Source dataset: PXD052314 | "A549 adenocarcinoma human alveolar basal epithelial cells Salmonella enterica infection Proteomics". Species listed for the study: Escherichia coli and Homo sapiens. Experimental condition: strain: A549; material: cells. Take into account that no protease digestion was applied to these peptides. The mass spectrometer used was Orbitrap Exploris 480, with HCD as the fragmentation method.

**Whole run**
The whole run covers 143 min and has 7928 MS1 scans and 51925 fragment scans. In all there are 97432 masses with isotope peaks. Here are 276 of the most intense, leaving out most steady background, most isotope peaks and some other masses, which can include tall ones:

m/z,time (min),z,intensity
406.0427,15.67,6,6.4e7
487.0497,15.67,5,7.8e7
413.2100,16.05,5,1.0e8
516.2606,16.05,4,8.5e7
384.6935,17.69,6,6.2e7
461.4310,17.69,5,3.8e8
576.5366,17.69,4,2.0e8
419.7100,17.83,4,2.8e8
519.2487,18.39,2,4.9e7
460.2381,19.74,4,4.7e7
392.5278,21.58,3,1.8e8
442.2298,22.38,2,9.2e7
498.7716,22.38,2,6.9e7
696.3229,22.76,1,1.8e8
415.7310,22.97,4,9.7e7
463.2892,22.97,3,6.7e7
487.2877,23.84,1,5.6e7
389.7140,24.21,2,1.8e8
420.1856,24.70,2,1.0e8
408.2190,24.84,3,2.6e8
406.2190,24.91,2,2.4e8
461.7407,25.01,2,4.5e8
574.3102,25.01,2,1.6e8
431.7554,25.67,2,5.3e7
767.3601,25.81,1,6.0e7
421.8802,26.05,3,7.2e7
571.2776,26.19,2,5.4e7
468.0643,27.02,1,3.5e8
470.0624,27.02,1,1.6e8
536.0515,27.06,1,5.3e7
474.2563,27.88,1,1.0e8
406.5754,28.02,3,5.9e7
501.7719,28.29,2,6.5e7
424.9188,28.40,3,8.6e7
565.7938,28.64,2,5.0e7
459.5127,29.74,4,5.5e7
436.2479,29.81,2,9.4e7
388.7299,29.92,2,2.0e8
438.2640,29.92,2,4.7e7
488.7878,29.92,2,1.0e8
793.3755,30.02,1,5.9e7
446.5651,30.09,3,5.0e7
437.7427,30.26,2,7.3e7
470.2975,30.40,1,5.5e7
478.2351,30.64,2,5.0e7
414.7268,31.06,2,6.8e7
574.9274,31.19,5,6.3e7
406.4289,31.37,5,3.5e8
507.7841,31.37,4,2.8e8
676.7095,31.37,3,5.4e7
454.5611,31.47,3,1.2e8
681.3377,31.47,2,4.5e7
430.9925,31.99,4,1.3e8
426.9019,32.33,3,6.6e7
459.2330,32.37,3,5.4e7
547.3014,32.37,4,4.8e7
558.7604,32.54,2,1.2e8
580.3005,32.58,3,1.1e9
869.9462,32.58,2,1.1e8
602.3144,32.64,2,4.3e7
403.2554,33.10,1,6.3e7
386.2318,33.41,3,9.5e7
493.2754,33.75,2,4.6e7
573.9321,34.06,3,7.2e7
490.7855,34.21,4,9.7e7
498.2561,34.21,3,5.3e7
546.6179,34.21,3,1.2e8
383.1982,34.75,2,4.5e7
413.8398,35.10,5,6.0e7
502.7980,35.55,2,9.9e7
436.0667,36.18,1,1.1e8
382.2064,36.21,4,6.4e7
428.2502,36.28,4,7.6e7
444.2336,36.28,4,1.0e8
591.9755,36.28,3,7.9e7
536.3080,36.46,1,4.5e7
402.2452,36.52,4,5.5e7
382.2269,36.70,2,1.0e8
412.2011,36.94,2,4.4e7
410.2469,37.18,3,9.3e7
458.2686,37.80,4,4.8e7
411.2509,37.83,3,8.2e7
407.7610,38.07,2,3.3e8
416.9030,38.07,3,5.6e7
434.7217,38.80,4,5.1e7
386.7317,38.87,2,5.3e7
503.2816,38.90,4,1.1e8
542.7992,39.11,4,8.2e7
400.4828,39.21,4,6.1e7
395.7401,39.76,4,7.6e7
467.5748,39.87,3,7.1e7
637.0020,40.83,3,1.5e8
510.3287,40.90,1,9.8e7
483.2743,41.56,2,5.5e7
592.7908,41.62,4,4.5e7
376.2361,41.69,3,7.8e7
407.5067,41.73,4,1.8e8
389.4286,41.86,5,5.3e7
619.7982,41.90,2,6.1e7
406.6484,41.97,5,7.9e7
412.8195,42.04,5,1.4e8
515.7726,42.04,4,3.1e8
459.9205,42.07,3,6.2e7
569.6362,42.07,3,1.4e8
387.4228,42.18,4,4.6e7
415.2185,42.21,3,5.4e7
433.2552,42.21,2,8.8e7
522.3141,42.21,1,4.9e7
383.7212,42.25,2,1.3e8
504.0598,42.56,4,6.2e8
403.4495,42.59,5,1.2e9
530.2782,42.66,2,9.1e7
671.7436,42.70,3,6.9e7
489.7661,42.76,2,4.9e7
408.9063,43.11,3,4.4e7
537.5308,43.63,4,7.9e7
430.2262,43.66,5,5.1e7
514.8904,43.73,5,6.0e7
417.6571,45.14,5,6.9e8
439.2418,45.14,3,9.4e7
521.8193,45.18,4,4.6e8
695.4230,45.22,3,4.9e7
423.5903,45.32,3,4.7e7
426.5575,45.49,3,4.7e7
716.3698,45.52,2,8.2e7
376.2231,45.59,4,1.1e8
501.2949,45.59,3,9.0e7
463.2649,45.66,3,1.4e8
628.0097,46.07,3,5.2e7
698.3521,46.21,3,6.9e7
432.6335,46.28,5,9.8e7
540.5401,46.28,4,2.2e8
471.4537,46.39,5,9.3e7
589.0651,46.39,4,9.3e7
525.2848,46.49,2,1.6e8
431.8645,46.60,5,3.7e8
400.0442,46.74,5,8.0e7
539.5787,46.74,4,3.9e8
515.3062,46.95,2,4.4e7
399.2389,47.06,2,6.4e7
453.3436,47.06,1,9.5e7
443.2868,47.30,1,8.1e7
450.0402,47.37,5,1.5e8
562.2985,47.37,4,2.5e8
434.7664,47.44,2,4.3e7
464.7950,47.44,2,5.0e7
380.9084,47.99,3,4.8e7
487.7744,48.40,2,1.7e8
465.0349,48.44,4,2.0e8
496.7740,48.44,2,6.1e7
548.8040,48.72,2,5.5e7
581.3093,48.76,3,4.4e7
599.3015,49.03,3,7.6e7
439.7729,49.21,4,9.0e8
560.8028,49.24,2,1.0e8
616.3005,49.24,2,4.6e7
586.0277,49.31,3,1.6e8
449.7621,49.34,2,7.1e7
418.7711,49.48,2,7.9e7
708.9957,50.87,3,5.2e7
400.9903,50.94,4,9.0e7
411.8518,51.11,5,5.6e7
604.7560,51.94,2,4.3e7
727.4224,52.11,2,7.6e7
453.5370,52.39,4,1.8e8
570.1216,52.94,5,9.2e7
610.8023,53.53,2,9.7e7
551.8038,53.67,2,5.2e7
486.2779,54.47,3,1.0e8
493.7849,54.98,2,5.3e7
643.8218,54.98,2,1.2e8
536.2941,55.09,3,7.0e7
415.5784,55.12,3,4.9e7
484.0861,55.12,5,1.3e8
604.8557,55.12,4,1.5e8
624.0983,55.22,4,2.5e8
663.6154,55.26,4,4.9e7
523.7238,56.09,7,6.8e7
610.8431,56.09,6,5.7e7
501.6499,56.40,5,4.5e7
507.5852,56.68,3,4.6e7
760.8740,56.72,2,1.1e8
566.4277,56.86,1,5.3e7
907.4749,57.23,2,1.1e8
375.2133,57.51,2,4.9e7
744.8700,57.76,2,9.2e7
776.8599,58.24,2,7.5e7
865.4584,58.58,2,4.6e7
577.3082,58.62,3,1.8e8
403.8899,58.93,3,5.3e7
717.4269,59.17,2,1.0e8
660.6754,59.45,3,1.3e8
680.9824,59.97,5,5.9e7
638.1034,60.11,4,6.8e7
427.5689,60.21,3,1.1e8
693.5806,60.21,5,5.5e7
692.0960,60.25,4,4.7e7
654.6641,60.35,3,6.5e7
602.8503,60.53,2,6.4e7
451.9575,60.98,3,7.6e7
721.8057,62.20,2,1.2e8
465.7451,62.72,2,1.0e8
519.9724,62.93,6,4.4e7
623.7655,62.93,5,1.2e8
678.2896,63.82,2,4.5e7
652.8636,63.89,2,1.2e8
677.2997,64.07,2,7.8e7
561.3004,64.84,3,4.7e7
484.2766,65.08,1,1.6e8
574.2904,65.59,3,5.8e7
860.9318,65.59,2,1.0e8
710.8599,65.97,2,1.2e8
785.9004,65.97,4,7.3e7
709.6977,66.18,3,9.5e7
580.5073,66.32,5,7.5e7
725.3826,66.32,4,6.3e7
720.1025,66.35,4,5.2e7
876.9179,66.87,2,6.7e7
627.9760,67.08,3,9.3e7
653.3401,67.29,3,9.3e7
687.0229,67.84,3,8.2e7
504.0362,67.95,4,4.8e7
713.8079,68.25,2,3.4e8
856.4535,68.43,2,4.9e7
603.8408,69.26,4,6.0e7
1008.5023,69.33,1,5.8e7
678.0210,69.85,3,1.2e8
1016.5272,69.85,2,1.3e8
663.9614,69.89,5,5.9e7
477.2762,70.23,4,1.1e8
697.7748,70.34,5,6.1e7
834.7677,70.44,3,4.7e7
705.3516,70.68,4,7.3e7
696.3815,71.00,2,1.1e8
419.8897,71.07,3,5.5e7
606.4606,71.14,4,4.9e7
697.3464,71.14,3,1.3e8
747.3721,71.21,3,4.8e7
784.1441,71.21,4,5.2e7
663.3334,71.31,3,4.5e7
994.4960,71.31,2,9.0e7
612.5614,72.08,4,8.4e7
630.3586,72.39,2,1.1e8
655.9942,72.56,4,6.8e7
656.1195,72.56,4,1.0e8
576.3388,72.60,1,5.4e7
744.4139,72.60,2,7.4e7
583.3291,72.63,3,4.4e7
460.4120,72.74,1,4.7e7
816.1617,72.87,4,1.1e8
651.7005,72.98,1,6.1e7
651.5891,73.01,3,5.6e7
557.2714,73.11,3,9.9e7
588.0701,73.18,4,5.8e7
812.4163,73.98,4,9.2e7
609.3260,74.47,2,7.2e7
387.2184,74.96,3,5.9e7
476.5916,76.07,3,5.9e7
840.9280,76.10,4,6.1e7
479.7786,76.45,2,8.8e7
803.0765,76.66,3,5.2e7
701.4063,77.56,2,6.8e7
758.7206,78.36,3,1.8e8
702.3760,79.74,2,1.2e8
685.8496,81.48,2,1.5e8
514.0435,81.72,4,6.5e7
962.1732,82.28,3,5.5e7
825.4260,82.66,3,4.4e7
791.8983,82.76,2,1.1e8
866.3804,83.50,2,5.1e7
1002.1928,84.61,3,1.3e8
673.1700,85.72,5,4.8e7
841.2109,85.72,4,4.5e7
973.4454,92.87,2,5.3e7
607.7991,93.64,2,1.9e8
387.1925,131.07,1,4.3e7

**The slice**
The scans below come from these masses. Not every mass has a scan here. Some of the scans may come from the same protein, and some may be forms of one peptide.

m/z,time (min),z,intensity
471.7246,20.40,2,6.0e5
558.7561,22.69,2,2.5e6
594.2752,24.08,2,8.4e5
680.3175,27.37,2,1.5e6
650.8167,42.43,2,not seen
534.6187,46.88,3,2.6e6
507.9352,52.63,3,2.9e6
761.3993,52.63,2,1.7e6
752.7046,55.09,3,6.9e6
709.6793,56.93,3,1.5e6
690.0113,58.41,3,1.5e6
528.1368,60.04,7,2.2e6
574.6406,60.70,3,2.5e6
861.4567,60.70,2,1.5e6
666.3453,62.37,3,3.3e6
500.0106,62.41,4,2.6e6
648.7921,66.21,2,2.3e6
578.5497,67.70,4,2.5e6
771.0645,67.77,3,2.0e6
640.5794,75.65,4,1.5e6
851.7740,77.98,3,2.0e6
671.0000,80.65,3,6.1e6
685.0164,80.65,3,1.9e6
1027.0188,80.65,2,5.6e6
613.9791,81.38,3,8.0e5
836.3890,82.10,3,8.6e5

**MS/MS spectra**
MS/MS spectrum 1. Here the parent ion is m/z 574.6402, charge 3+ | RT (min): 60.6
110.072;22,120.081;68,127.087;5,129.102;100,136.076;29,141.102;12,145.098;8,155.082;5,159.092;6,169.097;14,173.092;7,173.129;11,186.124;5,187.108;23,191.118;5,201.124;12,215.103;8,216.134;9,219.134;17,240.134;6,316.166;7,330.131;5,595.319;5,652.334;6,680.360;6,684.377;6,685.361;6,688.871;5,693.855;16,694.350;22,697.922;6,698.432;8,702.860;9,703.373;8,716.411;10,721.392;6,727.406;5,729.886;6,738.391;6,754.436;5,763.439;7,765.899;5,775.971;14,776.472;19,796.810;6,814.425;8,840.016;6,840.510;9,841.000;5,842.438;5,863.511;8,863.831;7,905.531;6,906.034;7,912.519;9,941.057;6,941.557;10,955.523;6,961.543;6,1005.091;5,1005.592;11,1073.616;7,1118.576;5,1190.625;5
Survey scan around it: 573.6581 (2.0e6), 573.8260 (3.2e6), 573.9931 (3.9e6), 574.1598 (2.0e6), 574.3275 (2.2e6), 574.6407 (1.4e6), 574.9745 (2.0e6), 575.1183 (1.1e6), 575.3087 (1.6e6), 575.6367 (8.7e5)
Ranking:
#1 DVDIRKDLYANTVLS (confident, 99%)
Explained peaks: 136.076 -> immonium Y, 187.108 -> a2, 201.124 -> y2-H2O, 215.103 -> b2, 219.134 -> y2, 330.131 -> b3, 595.319 -> b10^2, 652.334 -> b11^2, 693.855 -> b12-H2O^2, 694.350 -> b12-NH3^2, 702.860 -> b12^2, 727.406 -> b6, 842.438 -> b7, 955.523 -> b8, 1118.576 -> b9

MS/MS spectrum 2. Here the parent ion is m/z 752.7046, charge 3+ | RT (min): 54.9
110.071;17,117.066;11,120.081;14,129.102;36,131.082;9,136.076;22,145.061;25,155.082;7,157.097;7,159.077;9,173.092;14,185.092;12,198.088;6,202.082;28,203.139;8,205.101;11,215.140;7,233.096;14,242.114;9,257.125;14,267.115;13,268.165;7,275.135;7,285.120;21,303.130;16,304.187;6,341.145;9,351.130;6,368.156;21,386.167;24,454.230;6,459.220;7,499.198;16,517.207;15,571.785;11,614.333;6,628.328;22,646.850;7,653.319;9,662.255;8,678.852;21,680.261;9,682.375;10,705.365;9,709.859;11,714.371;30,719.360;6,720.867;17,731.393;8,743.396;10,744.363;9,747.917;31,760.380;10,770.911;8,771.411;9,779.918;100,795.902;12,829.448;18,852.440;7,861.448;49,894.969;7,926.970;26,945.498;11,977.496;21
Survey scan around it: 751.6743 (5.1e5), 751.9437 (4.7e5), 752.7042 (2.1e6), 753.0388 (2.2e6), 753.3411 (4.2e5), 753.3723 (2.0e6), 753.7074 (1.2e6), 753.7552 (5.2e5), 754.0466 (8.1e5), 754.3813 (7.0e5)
Ranking:
#1 SGGTTMYPGIADRM(ox)QKEITAL (probable, 90%)
Explained peaks: 117.066 -> a2, 131.082 -> int(GT-CO), 136.076 -> immonium Y, 145.061 -> b2, 155.082 -> int(PG), 159.077 -> int(GT), 173.092 -> int(TA), 202.082 -> b3, 203.139 -> y2, 205.101 -> int(TM-CO), 215.140 -> int(IT), 233.096 -> int(TM), 268.165 -> int(PGI), 275.135 -> a4, 285.120 -> b4-H2O, 303.130 -> b4, 304.187 -> y3, 386.167 -> b5-H2O, 454.230 -> int(PGIAD), 517.207 -> b6-H2O, 731.393 -> y13^2, 747.917 -> y14-CH4SO^2, 770.911 -> y14-H2O^2, 771.411 -> y14-NH3^2, 779.918 -> y14^2, 829.448 -> y15-CH4SO^2, 852.440 -> y15-H2O^2, 861.448 -> y15^2, 894.969 -> y16-CH4SO^2, 926.970 -> y16^2, 945.498 -> y17-CH4SO^2, 977.496 -> y17^2

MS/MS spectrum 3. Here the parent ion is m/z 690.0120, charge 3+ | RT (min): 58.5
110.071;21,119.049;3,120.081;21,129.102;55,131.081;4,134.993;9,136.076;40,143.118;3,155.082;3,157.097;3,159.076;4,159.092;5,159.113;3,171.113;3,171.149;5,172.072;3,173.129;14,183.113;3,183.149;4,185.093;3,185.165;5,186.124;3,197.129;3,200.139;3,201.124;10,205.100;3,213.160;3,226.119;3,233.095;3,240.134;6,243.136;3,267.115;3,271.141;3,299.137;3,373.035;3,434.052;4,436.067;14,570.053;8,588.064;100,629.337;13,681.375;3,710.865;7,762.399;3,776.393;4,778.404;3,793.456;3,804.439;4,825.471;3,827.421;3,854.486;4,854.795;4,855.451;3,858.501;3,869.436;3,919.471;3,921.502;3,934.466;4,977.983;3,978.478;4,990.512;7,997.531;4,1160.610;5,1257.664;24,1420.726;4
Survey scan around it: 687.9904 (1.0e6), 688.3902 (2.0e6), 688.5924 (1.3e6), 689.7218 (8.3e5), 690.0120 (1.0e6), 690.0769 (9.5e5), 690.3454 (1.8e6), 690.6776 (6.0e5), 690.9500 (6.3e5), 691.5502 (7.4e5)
Ranking:
#1 LSGGTTMYPGIADRMQKEI (confident, 99%)
Explained peaks: 136.076 -> immonium Y, 173.129 -> a2, 183.113 -> b2-H2O, 201.124 -> b2, 240.134 -> b3-H2O, 243.136 -> y2-H2O, 629.337 -> y11^2, 710.865 -> y12^2, 776.393 -> y13^2, 804.439 -> y6, 919.471 -> y7, 934.466 -> y17^2, 977.983 -> y18^2, 978.478 -> y18^2+i, 990.512 -> y8, 1160.610 -> y10, 1257.664 -> y11, 1420.726 -> y12

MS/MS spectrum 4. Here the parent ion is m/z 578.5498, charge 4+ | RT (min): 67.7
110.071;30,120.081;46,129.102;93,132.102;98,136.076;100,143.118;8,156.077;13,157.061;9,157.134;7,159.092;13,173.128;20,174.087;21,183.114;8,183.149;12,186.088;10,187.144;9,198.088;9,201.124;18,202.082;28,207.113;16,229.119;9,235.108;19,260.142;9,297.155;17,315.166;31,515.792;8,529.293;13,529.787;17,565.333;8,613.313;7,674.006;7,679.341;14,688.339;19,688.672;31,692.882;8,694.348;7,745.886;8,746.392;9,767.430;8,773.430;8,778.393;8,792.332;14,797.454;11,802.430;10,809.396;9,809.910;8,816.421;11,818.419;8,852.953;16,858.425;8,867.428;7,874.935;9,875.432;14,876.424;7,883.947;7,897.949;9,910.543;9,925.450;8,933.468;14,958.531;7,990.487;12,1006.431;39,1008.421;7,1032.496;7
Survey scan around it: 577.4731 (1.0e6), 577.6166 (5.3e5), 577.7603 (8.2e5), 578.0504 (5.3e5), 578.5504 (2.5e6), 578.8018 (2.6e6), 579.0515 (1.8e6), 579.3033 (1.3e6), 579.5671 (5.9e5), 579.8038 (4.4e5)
Ranking:
#1 NSIMKCDVDIRKDLYANTVL (confident, 99%)
Explained peaks: 132.102 -> y1, 136.076 -> immonium Y, 174.087 -> a2, 202.082 -> b2, 297.155 -> b3-H2O, 315.166 -> b3, 694.348 -> b18^3, 792.332 -> b7, 816.421 -> b14^2, 897.949 -> b15^2, 933.468 -> b16^2, 990.487 -> b17^2, 1006.431 -> b9, 1032.496 -> b18-NH3^2

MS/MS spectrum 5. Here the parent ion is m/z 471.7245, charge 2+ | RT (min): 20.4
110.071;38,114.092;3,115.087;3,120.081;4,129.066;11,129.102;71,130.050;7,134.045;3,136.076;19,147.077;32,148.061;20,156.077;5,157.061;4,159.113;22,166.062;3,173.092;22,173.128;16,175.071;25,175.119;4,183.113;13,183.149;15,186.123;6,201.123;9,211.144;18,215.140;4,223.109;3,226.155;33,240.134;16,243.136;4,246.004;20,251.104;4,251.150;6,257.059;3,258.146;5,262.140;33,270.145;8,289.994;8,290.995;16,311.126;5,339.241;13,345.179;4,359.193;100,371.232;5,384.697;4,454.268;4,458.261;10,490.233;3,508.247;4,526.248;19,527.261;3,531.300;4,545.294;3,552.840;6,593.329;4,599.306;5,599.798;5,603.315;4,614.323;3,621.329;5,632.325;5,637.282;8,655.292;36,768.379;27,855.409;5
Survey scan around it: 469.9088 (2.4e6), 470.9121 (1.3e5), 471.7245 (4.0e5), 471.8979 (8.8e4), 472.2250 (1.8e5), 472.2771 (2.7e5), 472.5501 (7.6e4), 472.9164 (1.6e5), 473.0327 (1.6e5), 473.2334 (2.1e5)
Ranking:
#1 SSLEKSYE (confident, 99%)
Explained peaks: 130.050 -> y1-H2O, 136.076 -> immonium Y, 147.077 -> a2, 148.061 -> y1, 157.061 -> b2-H2O, 175.071 -> b2, 270.145 -> b3-H2O, 311.126 -> y2, 345.179 -> int(EKS), 371.232 -> int(LEK), 384.697 -> y6^2, 458.261 -> int(SLEK), 508.247 -> y4-H2O, 526.248 -> y4, 545.294 -> b5, 632.325 -> b6, 637.282 -> y5-H2O, 655.292 -> y5, 768.379 -> y6, 855.409 -> y7

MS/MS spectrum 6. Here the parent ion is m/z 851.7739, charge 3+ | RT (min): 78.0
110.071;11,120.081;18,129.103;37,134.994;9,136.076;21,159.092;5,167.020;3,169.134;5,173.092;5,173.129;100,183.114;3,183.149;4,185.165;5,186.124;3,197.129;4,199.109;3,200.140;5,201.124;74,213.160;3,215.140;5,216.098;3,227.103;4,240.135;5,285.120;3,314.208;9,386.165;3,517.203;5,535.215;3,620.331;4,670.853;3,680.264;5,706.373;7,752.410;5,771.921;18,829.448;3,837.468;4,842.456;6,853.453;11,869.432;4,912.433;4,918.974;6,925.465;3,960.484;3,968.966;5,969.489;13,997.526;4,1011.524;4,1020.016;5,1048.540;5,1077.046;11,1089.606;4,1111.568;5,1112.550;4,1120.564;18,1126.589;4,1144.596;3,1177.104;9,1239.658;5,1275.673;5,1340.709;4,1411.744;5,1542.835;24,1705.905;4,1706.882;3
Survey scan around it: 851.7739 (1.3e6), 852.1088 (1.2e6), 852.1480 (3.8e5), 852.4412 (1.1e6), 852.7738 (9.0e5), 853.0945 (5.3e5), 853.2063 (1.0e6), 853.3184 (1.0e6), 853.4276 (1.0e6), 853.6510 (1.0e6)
Ranking:
#1 TVLSGGTTMYPGIADRMQKEITAL (probable, 90%)
Explained peaks: 136.076 -> immonium Y, 173.092 -> int(TA), 173.129 -> a2, 183.114 -> b2-H2O, 185.165 -> int(VL-CO), 197.129 -> int(IT-H2O), 201.124 -> b2, 213.160 -> int(VL), 215.140 -> int(IT), 216.098 -> int(GGT), 314.208 -> b3, 771.921 -> y14^2, 853.453 -> y15^2, 918.974 -> y16^2, 960.484 -> y17-H2O^2, 969.489 -> y17^2, 1011.524 -> y18-NH3^2, 1020.016 -> y18^2, 1048.540 -> y19^2, 1077.046 -> y20^2, 1089.606 -> y9, 1111.568 -> y21-H2O^2, 1120.564 -> y21^2, 1177.104 -> y22^2, 1275.673 -> y11, 1542.835 -> y14, 1705.905 -> y15

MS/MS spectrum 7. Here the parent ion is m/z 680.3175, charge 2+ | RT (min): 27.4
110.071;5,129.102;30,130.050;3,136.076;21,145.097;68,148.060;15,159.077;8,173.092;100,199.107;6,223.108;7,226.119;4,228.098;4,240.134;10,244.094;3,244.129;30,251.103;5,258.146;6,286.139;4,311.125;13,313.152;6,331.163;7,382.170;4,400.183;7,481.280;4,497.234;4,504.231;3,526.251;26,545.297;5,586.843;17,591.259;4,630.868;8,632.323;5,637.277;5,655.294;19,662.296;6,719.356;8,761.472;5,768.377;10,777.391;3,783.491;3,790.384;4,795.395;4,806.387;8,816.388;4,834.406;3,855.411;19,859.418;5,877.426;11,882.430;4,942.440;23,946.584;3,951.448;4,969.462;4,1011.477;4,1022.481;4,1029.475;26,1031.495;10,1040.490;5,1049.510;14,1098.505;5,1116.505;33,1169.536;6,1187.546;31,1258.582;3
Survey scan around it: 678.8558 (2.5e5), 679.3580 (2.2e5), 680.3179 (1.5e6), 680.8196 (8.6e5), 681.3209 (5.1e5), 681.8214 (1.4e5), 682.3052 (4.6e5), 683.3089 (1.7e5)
Compared with scan 5, this peptide measures about 417.19 Da heavier. Shared peaks include scan 5's y1, y2, y4, y5, y6 and y7. Shifted by that mass: scan 5's b6 to 1049.510 (b11 here).
Ranking:
#1 TAASSSSLEKSYE (confident, 99%)
Explained peaks: 130.050 -> y1-H2O, 136.076 -> immonium Y, 145.097 -> a2, 148.060 -> y1, 159.077 -> int(AS), 173.092 -> b2, 223.108 -> int(SY-CO), 226.119 -> b3-H2O, 240.134 -> int(EK-H2O), 244.129 -> b3, 251.103 -> int(SY), 258.146 -> int(EK), 311.125 -> y2, 313.152 -> b4-H2O, 331.163 -> b4, 400.183 -> b5-H2O, 526.251 -> y4, 637.277 -> y5-H2O, 655.294 -> y5, 768.377 -> y6, 855.411 -> y7, 942.440 -> y8, 1029.475 -> y9, 1031.495 -> b11-H2O, 1049.510 -> b11, 1098.505 -> y10-H2O, 1116.505 -> y10, 1169.536 -> y11-H2O, 1187.546 -> y11, 1258.582 -> y12

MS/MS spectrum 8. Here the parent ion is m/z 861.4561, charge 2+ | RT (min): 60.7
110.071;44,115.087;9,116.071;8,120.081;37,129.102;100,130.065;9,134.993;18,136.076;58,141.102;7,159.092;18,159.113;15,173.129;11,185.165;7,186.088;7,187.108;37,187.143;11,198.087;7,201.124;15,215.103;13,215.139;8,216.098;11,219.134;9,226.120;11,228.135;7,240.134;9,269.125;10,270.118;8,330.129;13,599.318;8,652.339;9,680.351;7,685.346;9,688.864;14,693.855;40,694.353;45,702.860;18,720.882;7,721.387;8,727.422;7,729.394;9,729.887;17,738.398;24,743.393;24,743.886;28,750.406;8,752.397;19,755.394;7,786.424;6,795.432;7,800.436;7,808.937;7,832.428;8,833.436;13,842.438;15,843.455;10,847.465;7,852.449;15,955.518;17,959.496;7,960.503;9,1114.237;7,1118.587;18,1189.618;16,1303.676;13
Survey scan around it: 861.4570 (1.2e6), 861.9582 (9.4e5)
Same neutral mass as scan 1, at another charge and at about the same time. The peaks in common include that scan's b3, b6, b7, b8, b9, b11^2, b12^2 and y2.
Ranking:
#1 DVDIRKDLYANTVLS (confident, 99%)
Explained peaks: 136.076 -> immonium Y, 186.088 -> int(AN), 187.108 -> a2, 198.087 -> int(NT-H2O), 201.124 -> y2-H2O, 215.103 -> b2, 216.098 -> int(NT), 219.134 -> y2, 330.129 -> b3, 599.318 -> b5, 652.339 -> b11^2, 693.855 -> b12-H2O^2, 694.353 -> b12-NH3^2, 702.860 -> b12^2, 727.422 -> b6, 743.393 -> b13-H2O^2, 743.886 -> b13-NH3^2, 752.397 -> b13^2, 795.432 -> y14-NH3^2, 800.436 -> b14-NH3^2, 808.937 -> b14^2, 842.438 -> b7, 852.449 -> parent-H2O^2, 955.518 -> b8, 1118.587 -> b9, 1189.618 -> b10, 1303.676 -> b11

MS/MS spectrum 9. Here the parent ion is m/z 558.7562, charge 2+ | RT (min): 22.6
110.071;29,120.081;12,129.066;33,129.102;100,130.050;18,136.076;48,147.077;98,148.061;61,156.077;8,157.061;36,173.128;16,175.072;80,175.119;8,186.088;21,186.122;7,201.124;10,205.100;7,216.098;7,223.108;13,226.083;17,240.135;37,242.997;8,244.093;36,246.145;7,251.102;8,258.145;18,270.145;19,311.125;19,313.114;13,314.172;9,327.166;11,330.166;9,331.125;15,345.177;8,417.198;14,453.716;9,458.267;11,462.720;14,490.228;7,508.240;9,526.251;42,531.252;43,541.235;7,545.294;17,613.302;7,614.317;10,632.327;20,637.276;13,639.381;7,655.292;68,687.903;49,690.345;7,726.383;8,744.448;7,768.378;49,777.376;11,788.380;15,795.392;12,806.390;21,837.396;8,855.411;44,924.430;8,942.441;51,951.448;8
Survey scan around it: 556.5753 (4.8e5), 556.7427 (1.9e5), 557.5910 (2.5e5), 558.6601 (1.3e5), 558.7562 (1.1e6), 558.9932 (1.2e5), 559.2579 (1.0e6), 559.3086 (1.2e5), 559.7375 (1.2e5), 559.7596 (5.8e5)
Compared with scan 5, the neutral mass is about 174.06 Da heavier. Shared peaks include that scan's b2, y1, y2, y4, y5, y6 and y7. Shifted by that mass: scan 5's b6 to 806.390 (b8 here).
Ranking:
#1 SSSSLEKSYE (confident, 99%)
Explained peaks: 130.050 -> y1-H2O, 136.076 -> immonium Y, 147.077 -> a2, 148.061 -> y1, 157.061 -> b2-H2O, 173.128 -> int(SL-CO), 175.072 -> b2, 201.124 -> int(SL), 223.108 -> int(SY-CO), 240.135 -> int(EK-H2O), 244.093 -> b3-H2O, 251.102 -> int(SY), 258.145 -> int(EK), 311.125 -> y2, 327.166 -> int(EKS-H2O), 330.166 -> int(SLE), 331.125 -> b4-H2O, 345.177 -> int(EKS), 417.198 -> int(SSLE), 462.720 -> y8-H2O^2, 508.240 -> y4-H2O, 526.251 -> y4, 655.292 -> y5, 768.378 -> y6, 788.380 -> b8-H2O, 806.390 -> b8, 837.396 -> y7-H2O, 855.411 -> y7, 924.430 -> y8-H2O, 942.441 -> y8, 951.448 -> b9-H2O

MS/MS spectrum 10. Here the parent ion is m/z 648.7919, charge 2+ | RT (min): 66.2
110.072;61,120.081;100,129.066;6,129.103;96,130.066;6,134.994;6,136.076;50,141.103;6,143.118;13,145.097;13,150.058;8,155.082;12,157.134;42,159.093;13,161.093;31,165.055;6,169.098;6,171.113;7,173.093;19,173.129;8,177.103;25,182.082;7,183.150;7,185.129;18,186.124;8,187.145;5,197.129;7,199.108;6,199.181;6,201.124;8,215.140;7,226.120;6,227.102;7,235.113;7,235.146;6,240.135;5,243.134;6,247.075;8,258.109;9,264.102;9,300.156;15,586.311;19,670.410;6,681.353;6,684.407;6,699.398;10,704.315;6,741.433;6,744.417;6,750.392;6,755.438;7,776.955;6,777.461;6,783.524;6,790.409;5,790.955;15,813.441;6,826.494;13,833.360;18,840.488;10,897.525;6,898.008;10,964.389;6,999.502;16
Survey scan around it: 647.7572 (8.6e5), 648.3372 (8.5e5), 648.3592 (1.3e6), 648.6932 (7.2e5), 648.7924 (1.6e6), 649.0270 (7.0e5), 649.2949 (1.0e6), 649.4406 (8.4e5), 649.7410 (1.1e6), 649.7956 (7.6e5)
Ranking:
#1 ALDFEQEMATAA (confident, 99%)
Explained peaks: 120.081 -> immonium F, 157.134 -> a2, 161.093 -> y2, 185.129 -> b2, 300.156 -> b3, 704.315 -> b6, 833.360 -> b7, 964.389 -> b8

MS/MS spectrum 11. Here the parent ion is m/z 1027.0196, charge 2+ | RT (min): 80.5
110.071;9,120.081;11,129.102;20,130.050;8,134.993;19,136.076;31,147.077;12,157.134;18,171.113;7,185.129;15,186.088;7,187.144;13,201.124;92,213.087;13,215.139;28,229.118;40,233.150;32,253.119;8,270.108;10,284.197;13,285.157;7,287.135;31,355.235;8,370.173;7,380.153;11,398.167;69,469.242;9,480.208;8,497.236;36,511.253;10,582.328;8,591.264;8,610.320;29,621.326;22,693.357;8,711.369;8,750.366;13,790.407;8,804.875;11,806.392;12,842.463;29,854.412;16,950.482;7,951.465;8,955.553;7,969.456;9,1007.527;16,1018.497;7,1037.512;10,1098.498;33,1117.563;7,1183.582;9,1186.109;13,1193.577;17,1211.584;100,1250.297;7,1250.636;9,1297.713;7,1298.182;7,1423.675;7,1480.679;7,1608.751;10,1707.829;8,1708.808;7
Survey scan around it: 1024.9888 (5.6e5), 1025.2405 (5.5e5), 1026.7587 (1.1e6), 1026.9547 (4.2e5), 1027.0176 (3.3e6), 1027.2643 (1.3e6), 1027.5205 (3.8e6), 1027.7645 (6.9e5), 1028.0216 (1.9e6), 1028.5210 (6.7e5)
Ranking:
#1 SSSSLEKSYELPDGQVITI (confident, 99%)
Explained peaks: 136.076 -> immonium Y, 147.077 -> a2, 215.139 -> y2-H2O, 233.150 -> y2, 270.108 -> int(PDG), 285.157 -> int(GQV), 398.167 -> int(PDGQ), 497.236 -> int(PDGQV), 591.264 -> b6, 610.320 -> int(PDGQVI), 804.875 -> b15^2, 806.392 -> b8, 842.463 -> y8, 854.412 -> b16^2, 955.553 -> y9, 969.456 -> b9, 1098.498 -> b10, 1183.582 -> a11, 1193.577 -> b11-H2O, 1211.584 -> b11, 1423.675 -> b13, 1480.679 -> b14, 1608.751 -> b15

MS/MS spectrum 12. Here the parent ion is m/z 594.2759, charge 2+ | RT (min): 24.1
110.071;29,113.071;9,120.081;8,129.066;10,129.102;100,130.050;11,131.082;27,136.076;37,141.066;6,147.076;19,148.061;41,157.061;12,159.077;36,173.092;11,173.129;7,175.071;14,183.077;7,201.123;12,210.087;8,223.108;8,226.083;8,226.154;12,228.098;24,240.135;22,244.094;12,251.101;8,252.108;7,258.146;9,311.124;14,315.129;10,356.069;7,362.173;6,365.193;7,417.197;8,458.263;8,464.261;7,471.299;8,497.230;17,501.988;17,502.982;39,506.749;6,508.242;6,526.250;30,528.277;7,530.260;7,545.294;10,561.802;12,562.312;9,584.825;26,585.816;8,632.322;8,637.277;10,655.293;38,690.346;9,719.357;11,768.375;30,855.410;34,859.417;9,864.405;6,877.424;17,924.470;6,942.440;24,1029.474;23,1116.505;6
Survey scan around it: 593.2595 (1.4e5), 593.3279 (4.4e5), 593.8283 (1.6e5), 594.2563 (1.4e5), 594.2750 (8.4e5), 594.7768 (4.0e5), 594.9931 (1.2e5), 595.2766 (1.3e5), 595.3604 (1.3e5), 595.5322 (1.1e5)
Relative to scan 9, this peptide measures about 71.04 Da heavier. Shared peaks include that scan's y1, y2, y4, y5, y6, y7 and y8. Shifted by that mass: that scan's b8 to 877.424 (b9 here).
Ranking:
#1 ASSSSLEKSYE (confident, 99%)
Explained peaks: 130.050 -> y1-H2O, 131.082 -> a2, 136.076 -> immonium Y, 141.066 -> b2-H2O, 147.076 -> int(SS-CO), 148.061 -> y1, 157.061 -> int(SS-H2O), 159.077 -> b2, 173.129 -> int(SL-CO), 175.071 -> int(SS), 201.123 -> int(SL), 223.108 -> int(SY-CO), 228.098 -> b3-H2O, 240.135 -> int(EK-H2O), 251.101 -> int(SY), 258.146 -> int(EK), 311.124 -> y2, 315.129 -> b4-H2O, 417.197 -> int(SSLE), 458.263 -> int(SLEK), 508.242 -> y4-H2O, 526.250 -> y4, 637.277 -> y5-H2O, 655.293 -> y5, 768.375 -> y6, 855.410 -> y7, 859.417 -> b9-H2O, 877.424 -> b9, 942.440 -> y8, 1029.474 -> y9, 1116.505 -> y10

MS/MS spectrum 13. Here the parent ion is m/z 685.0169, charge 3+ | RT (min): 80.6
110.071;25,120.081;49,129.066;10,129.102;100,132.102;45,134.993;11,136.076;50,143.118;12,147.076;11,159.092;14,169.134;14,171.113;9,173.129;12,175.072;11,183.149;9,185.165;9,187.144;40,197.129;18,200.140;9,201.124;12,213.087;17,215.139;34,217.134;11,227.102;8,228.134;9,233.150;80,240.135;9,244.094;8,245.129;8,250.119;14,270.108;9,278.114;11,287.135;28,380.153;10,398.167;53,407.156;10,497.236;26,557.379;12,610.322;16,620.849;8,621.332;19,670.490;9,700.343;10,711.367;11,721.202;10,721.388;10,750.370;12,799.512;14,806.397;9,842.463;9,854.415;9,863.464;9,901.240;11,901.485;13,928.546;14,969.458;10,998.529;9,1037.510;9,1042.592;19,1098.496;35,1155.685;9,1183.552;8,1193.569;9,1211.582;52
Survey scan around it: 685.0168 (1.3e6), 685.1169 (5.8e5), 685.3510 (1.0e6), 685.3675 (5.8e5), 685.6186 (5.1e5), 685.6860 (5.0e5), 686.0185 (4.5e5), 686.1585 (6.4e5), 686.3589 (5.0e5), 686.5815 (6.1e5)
Same neutral mass as scan 11, at another charge and at about the same time. The peaks in common include that scan's b8, b9, b10, b11, b16^2, y2 and y8.
Ranking:
#1 SSSSLEKSYELPDGQVITI (probable, 90%)
Explained peaks: 132.102 -> y1, 136.076 -> immonium Y, 147.076 -> a2, 175.072 -> b2, 215.139 -> y2-H2O, 233.150 -> y2, 244.094 -> b3-H2O, 270.108 -> int(PDG), 398.167 -> int(PDGQ), 497.236 -> int(PDGQV), 610.322 -> int(PDGQVI), 806.397 -> b8, 842.463 -> y8, 854.415 -> b16^2, 969.458 -> b9, 1098.496 -> b10, 1193.569 -> b11-H2O, 1211.582 -> b11

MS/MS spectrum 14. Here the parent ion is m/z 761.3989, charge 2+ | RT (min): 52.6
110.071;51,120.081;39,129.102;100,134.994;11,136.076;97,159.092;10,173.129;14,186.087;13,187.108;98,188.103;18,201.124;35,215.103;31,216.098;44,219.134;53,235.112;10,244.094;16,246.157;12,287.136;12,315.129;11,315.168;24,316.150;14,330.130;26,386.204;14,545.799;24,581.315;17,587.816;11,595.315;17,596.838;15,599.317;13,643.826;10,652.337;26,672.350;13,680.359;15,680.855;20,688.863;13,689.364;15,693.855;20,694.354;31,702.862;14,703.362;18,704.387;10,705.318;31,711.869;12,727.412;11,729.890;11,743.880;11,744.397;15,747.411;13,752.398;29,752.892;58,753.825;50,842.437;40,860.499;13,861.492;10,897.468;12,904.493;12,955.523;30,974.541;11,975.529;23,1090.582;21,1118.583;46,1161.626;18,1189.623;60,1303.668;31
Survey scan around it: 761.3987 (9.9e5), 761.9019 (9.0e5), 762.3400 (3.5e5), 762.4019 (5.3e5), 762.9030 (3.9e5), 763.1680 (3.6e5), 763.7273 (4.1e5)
Compared with scan 8, this peptide measures about 200.11 Da lighter. Shared peaks include scan 8's b6, b7, b8, b9, b10, b11, b11^2 and b12^2.
Ranking:
#1 DVDIRKDLYANTV (confident, 99%)
Explained peaks: 136.076 -> immonium Y, 186.087 -> int(AN), 187.108 -> a2, 188.103 -> int(NT-CO), 201.124 -> y2-H2O, 215.103 -> b2, 216.098 -> int(NT), 219.134 -> y2, 287.136 -> int(ANT), 315.168 -> y3-H2O, 316.150 -> y3-NH3, 330.130 -> b3, 386.204 -> y4-H2O, 595.315 -> b10^2, 596.838 -> y10^2, 599.317 -> b5, 643.826 -> b11-NH3^2, 652.337 -> b11^2, 680.359 -> y6, 693.855 -> b12-H2O^2, 694.354 -> b12-NH3^2, 702.862 -> b12^2, 703.362 -> b12^2+i, 727.412 -> b6, 752.398 -> parent-H2O^2, 752.892 -> parent-NH3^2, 842.437 -> b7, 955.523 -> b8, 1118.583 -> b9, 1161.626 -> a10, 1189.623 -> b10, 1303.668 -> b11

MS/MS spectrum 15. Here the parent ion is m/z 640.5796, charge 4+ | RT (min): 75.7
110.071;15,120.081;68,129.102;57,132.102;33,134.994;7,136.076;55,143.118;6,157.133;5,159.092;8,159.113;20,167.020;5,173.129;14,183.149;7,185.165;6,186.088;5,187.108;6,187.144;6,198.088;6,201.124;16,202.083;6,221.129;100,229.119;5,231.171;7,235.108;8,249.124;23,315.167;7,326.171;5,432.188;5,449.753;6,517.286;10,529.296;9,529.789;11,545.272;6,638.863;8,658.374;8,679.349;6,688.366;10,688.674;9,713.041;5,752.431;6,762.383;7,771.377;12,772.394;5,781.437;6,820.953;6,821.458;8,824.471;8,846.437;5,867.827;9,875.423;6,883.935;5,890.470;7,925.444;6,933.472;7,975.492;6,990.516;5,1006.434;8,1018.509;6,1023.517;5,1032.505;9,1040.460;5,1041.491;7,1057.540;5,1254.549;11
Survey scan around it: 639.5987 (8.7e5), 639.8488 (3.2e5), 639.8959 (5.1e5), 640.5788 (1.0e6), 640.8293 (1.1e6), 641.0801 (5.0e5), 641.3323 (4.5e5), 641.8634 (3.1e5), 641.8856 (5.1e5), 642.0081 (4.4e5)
Compared with scan 4, this peptide measures about 248.12 Da heavier. The peaks in common include that scan's y1. Moved by the same mass, divided by the ion's charge: scan 4's b7 to 1040.460 (b9 here), b9 to 1254.549 (b11 here), b16^2 to 1057.540 (b18^2 here).
Ranking:
#1 TFNSIMKCDVDIRKDLYANTVL (probable, 90%)
Explained peaks: 120.081 -> immonium F, 132.102 -> y1, 136.076 -> immonium Y, 173.129 -> int(SI-CO), 186.088 -> int(AN), 201.124 -> int(SI), 202.083 -> int(NS), 221.129 -> a2, 229.119 -> int(DI), 231.171 -> y2, 235.108 -> int(YA), 249.124 -> b2, 315.167 -> int(NSI), 432.188 -> b4-H2O, 545.272 -> b5-H2O, 762.383 -> b13^2, 875.423 -> b15-NH3^2, 883.935 -> b15^2, 890.470 -> y8-H2O, 925.444 -> b8, 990.516 -> y17-NH3^2, 1040.460 -> b9, 1057.540 -> b18^2, 1254.549 -> b11

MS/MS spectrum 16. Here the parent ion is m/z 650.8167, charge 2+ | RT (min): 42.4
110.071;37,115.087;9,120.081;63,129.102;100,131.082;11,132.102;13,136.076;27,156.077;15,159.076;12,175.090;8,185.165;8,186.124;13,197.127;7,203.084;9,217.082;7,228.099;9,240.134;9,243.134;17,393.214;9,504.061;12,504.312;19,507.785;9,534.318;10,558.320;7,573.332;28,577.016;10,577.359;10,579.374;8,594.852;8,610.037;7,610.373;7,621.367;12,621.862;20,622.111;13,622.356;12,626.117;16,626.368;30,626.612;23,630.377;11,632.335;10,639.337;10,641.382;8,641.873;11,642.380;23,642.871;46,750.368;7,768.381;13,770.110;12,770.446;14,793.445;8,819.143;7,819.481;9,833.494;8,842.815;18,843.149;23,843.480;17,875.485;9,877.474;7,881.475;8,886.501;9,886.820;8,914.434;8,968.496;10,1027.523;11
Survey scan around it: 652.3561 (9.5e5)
Compared with scan 12, this peptide measures about 113.08 Da heavier. Shared peaks include scan 12's b2. Moved by the same mass: scan 12's y4 to 639.337 (y5 here), y5 to 768.381 (y6 here), y6 to 881.475 (y7 here), y7 to 968.496 (y8 here).
Ranking:
#1 ASSSSLEKSYEL (probable, 90%)
Explained peaks: 131.082 -> a2, 132.102 -> y1, 136.076 -> immonium Y, 159.076 -> b2, 228.099 -> b3-H2O, 243.134 -> y2-H2O, 639.337 -> y5, 750.368 -> y6-H2O, 768.381 -> y6, 881.475 -> y7, 968.496 -> y8

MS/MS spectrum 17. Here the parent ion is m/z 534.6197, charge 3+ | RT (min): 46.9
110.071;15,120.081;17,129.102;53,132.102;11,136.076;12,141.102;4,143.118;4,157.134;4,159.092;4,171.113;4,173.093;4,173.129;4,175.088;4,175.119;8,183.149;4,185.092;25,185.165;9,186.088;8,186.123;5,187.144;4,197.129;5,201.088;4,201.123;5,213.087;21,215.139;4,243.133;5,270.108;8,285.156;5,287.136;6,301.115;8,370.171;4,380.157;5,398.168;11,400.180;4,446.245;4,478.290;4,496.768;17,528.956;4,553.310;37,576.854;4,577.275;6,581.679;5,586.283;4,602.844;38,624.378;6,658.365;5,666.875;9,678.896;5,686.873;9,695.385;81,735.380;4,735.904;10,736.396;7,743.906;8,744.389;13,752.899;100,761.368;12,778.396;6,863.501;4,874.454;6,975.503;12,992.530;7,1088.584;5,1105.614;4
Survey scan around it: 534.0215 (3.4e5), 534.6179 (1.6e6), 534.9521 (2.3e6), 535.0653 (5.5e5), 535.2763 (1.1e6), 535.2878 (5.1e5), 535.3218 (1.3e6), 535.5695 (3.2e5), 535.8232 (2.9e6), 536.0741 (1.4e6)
Ranking:
#1 PDGQVITIGNERFR (confident, 99%)
Explained peaks: 120.081 -> immonium F, 143.118 -> int(IG-CO), 171.113 -> int(IG), 175.119 -> y1, 185.092 -> a2, 186.088 -> int(GQ), 187.144 -> int(IT-CO), 197.129 -> int(IT-H2O), 213.087 -> b2, 215.139 -> int(IT), 270.108 -> b3, 285.156 -> int(GQV), 301.115 -> int(DGQ), 370.171 -> a4, 380.157 -> b4-H2O, 398.168 -> b4, 446.245 -> y7^2, 478.290 -> y3, 496.768 -> y8^2, 553.310 -> y9^2, 602.844 -> y10^2, 658.365 -> y11-NH3^2, 666.875 -> y11^2, 686.873 -> y12-NH3^2, 695.385 -> y12^2, 744.389 -> y13-NH3^2, 752.899 -> y13^2, 761.368 -> y6-NH3, 778.396 -> y6, 874.454 -> y7-NH3, 975.503 -> y8-NH3, 992.530 -> y8, 1088.584 -> y9-NH3, 1105.614 -> y9

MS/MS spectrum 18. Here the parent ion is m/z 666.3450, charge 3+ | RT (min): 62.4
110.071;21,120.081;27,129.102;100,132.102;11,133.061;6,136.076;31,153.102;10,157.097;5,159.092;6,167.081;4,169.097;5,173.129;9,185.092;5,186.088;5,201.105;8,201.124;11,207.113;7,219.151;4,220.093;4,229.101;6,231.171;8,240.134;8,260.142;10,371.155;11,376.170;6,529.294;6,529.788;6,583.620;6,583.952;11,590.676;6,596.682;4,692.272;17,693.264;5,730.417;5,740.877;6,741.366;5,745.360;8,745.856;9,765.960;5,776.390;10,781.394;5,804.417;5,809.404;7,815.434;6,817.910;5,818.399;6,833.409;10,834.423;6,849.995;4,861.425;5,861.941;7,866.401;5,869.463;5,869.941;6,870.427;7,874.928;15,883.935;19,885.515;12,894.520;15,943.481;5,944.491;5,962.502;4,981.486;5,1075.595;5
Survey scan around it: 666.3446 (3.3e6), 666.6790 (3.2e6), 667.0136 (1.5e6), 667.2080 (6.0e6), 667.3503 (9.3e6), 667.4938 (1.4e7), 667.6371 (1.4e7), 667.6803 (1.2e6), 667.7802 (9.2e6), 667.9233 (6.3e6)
Compared with scan 4, this peptide measures about 314.16 Da lighter. Shared peaks include scan 4's y1. Shifted by that mass, divided by the ion's charge: scan 4's b9 to 692.272 (b6 here), b15^2 to 740.877 (b12^2 here), b16^2 to 776.390 (b13^2 here), b17^2 to 833.409 (b14^2 here).
Ranking:
#1 MKCDVDIRKDLYANTVL (probable, 90%)
Explained peaks: 132.102 -> y1, 136.076 -> immonium Y, 231.171 -> y2, 260.142 -> b2, 692.272 -> b6, 740.877 -> b12^2, 776.390 -> b13^2, 833.409 -> b14^2, 874.928 -> b15-H2O^2, 883.935 -> b15^2

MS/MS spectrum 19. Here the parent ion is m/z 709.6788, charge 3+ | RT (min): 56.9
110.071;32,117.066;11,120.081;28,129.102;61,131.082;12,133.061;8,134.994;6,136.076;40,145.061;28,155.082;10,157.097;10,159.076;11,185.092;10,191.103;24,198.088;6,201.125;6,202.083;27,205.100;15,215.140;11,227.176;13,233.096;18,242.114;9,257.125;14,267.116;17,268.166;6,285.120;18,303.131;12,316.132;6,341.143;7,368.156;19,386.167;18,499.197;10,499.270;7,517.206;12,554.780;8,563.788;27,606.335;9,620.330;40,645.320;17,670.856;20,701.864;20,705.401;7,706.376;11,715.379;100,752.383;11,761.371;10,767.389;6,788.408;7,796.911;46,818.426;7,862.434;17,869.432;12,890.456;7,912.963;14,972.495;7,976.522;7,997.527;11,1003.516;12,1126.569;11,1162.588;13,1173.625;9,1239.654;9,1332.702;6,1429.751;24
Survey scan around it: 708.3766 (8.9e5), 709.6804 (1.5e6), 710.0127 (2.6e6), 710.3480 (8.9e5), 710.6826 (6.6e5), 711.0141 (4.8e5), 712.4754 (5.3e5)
Against scan 2, this peptide measures about 129.08 Da lighter. Shared peaks include scan 2's b2, b3 and b4. Shifted by that mass, divided by the ion's charge: that scan's y14^2 to 715.379 (y13^2 here), y15^2 to 796.911 (y14^2 here), y16^2 to 862.434 (y15^2 here), y17^2 to 912.963 (y16^2 here).
Ranking:
#1 SGGTTMYPGIADRMQKEITA (confident, 99%)
Explained peaks: 117.066 -> a2, 131.082 -> int(GT-CO), 136.076 -> immonium Y, 145.061 -> b2, 155.082 -> int(PG), 159.076 -> int(GT), 191.103 -> y2, 202.083 -> b3, 205.100 -> int(TM-CO), 215.140 -> int(IT), 233.096 -> int(TM), 268.166 -> int(PGI), 285.120 -> b4-H2O, 303.131 -> b4, 386.167 -> b5-H2O, 517.206 -> b6-H2O, 706.376 -> y13-H2O^2, 715.379 -> y13^2, 796.911 -> y14^2, 862.434 -> y15^2, 912.963 -> y16^2, 976.522 -> y8, 1162.588 -> y10, 1332.702 -> y12, 1429.751 -> y13

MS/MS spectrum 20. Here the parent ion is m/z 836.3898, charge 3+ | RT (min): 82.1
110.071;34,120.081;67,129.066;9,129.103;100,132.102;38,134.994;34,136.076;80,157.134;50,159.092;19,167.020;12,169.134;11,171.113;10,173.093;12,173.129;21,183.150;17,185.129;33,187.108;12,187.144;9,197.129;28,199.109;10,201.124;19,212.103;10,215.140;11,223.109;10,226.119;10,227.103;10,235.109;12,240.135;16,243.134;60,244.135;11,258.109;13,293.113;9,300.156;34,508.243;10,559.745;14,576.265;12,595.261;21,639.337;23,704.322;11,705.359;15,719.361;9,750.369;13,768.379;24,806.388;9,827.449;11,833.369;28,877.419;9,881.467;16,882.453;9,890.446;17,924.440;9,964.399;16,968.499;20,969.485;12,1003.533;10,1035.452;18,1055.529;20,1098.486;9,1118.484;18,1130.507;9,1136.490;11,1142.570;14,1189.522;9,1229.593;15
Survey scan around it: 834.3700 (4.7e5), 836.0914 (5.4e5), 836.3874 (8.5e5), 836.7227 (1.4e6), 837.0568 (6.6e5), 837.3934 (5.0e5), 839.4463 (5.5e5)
Relative to scan 16, the neutral mass is about 1206.53 Da heavier. The peaks in common include that scan's y1, y5, y6, y7 and y8.
Ranking:
#1 ALDFEQEMATAASSSSLEKSYEL (confident, 99%)
Explained peaks: 120.081 -> immonium F, 132.102 -> y1, 136.076 -> immonium Y, 157.134 -> a2, 173.093 -> int(AT), 173.129 -> int(SL-CO), 185.129 -> b2, 201.124 -> int(SL), 243.134 -> y2-H2O, 258.109 -> int(EQ), 293.113 -> int(YE), 300.156 -> b3, 508.243 -> int(EKSY), 576.265 -> b5, 639.337 -> y5, 704.322 -> b6, 750.369 -> y6-H2O, 768.379 -> y6, 833.369 -> b7, 881.467 -> y7, 964.399 -> b8, 968.499 -> y8, 1035.452 -> b9, 1055.529 -> y9, 1118.484 -> b10-H2O, 1136.490 -> b10, 1142.570 -> y10, 1189.522 -> b11-H2O, 1229.593 -> y11

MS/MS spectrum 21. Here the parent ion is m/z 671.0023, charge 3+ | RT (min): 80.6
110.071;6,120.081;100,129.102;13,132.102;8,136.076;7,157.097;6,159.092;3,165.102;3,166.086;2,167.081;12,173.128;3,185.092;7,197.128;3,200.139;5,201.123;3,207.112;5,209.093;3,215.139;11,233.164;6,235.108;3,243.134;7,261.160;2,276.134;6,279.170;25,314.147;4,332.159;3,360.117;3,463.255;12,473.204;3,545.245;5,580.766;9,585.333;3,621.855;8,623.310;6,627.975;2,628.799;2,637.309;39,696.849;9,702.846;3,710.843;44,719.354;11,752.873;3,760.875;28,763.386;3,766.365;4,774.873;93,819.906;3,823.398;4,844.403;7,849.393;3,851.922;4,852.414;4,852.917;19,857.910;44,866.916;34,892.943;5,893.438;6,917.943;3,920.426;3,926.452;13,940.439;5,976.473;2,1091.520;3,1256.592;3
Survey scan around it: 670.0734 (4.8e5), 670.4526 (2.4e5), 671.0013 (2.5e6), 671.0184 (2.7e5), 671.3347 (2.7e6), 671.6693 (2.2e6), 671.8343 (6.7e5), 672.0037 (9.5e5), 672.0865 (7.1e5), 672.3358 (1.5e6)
Ranking:
#1 GNERFRCPEALFQPSFL (possible, 50%)
#2 GNERFRCPEAIFQPSFL (possible, 50%)
These differ only by I and L, which have the same mass.
Explained peaks, assuming the first: 120.081 -> immonium F, 132.102 -> y1, 157.097 -> int(PS-CO), 167.081 -> int(PS-H2O), 185.092 -> int(PS), 207.112 -> int(SF-CO), 235.108 -> int(SF), 261.160 -> y2-H2O, 276.134 -> int(FQ), 279.170 -> y2, 314.147 -> int(PSF-H2O), 332.159 -> int(PSF), 463.255 -> y4, 545.245 -> b9^2, 580.766 -> b10^2, 628.799 -> b11-NH3^2, 637.309 -> b11^2, 710.843 -> b12^2, 766.365 -> b13-NH3^2, 774.873 -> b13^2, 823.398 -> b14^2, 857.910 -> b15-H2O^2, 866.916 -> b15^2, 1256.592 -> b11-NH3

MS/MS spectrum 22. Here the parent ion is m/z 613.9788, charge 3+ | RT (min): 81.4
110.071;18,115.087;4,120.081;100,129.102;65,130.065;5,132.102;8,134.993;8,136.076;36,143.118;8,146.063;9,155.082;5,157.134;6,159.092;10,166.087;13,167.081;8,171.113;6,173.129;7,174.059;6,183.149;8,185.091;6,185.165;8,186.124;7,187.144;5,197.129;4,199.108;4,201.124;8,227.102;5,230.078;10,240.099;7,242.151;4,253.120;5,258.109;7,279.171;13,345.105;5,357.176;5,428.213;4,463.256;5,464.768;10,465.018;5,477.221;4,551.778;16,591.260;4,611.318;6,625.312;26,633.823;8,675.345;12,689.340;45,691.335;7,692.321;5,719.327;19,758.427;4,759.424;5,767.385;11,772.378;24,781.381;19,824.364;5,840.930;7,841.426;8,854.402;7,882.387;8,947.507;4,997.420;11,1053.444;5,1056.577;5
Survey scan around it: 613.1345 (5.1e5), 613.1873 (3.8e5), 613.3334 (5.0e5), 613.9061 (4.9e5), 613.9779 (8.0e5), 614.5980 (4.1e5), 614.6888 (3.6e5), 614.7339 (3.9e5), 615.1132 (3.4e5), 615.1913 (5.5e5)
Ranking:
#1 ERFRCPEALFQPSFL (possible, 45%)
#2 ERFRCPEAIFQPSFL (possible, 45%)
These differ only by I and L, which have the same mass.
Explained peaks, assuming the first: 120.081 -> immonium F, 132.102 -> y1, 279.171 -> y2, 463.256 -> y4, 551.778 -> b9^2, 625.312 -> b10^2, 689.340 -> b11^2, 772.378 -> b13-H2O^2, 781.381 -> b13^2

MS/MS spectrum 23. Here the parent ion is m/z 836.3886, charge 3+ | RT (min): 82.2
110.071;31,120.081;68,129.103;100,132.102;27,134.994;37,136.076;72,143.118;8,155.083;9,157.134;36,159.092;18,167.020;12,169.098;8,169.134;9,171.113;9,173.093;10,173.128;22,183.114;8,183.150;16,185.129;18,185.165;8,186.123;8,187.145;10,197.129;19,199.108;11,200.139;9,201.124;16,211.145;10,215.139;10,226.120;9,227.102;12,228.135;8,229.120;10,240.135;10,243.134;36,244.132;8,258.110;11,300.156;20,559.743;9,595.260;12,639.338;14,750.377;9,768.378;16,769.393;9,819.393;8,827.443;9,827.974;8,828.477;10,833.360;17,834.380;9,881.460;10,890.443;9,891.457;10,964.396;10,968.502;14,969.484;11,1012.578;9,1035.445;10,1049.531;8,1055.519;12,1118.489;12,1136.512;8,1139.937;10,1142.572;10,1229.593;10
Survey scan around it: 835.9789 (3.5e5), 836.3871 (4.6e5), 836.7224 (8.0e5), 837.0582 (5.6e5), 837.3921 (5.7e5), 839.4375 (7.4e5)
The same precursor as scan 20 and at about the same time. Shared peaks include scan 20's y1, y5, y6, y7, y8, y9, y10 and y11.
Ranking:
#1 ALDFEQEMATAASSSSLEKSYEL (confident, 99%)
Explained peaks: 120.081 -> immonium F, 132.102 -> y1, 136.076 -> immonium Y, 155.083 -> int(AT-H2O), 157.134 -> a2, 173.093 -> int(AT), 173.128 -> int(SL-CO), 183.114 -> int(SL-H2O), 185.129 -> b2, 201.124 -> int(SL), 229.120 -> int(LD), 243.134 -> y2-H2O, 258.110 -> int(EQ), 300.156 -> b3, 639.338 -> y5, 750.377 -> y6-H2O, 768.378 -> y6, 833.360 -> b7, 881.460 -> y7, 964.396 -> b8, 968.502 -> y8, 1035.445 -> b9, 1055.519 -> y9, 1118.489 -> b10-H2O, 1136.512 -> b10, 1142.572 -> y10, 1229.593 -> y11

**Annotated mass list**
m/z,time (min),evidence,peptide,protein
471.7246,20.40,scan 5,SSLEKSYE,ACTG1 (or a close relative)
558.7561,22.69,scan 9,SSSSLEKSYE,ACTG1 (or a close relative)
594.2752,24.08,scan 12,ASSSSLEKSYE,ACTG1 (or a close relative)
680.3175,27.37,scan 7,TAASSSSLEKSYE,ACTG1 (or a close relative)
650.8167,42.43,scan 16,ASSSSLEKSYEL,ACTG1 (or a close relative)
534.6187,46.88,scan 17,PDGQVITIGNERFR,ACTG1 (or a close relative)
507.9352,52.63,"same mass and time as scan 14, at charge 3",DVDIRKDLYANTV,ACTG1 (or a close relative)
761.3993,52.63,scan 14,DVDIRKDLYANTV,ACTG1 (or a close relative)
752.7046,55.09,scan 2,SGGTTMYPGIADRM(ox)QKEITAL,ACTG1 (or a close relative)
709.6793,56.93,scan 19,SGGTTMYPGIADRMQKEITA,ACTG1 (or a close relative)
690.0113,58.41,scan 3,LSGGTTMYPGIADRMQKEI,ACTG1 (or a close relative)
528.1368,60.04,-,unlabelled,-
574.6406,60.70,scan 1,DVDIRKDLYANTVLS,ACTG1 (or a close relative)
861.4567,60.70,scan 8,DVDIRKDLYANTVLS,ACTG1 (or a close relative)
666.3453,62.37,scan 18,MKCDVDIRKDLYANTVL,ACTG1 (or a close relative)
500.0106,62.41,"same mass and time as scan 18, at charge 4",MKCDVDIRKDLYANTVL,ACTG1 (or a close relative)
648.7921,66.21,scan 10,ALDFEQEMATAA,ACTG1 (or a close relative)
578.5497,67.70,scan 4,NSIMKCDVDIRKDLYANTVL,ACTG1 (or a close relative)
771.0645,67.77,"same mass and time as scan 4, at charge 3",NSIMKCDVDIRKDLYANTVL,ACTG1 (or a close relative)
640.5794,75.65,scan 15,TFNSIMKCDVDIRKDLYANTVL,ACTG1 (or a close relative)
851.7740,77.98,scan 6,TVLSGGTTMYPGIADRMQKEITAL,ACTG1 (or a close relative)
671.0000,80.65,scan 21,GNERFRCPEALFQPSFL (I or L uncertain),ACTG1 (or a close relative)
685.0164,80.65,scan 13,SSSSLEKSYELPDGQVITI,ACTG1 (or a close relative)
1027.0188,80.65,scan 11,SSSSLEKSYELPDGQVITI,ACTG1 (or a close relative)
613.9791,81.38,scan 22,ERFRCPEALFQPSFL (I or L uncertain),ACTG1 (or a close relative)
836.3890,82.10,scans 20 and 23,ALDFEQEMATAASSSSLEKSYEL,ACTG1 (or a close relative)

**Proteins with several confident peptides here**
- Scans 1, 2, 3, 4, 5, 6, 7, 8, 9, 10, 11, 12, 13, 14, 15, 16, 17, 18, 19, 20, 21, 22 and 23: 20 peptides of Actin, cytoplasmic 2 (ACTG1, P63261). These scans cover residues 220-267 and 278-320 of its 375 residues. Each could also come from a close relative.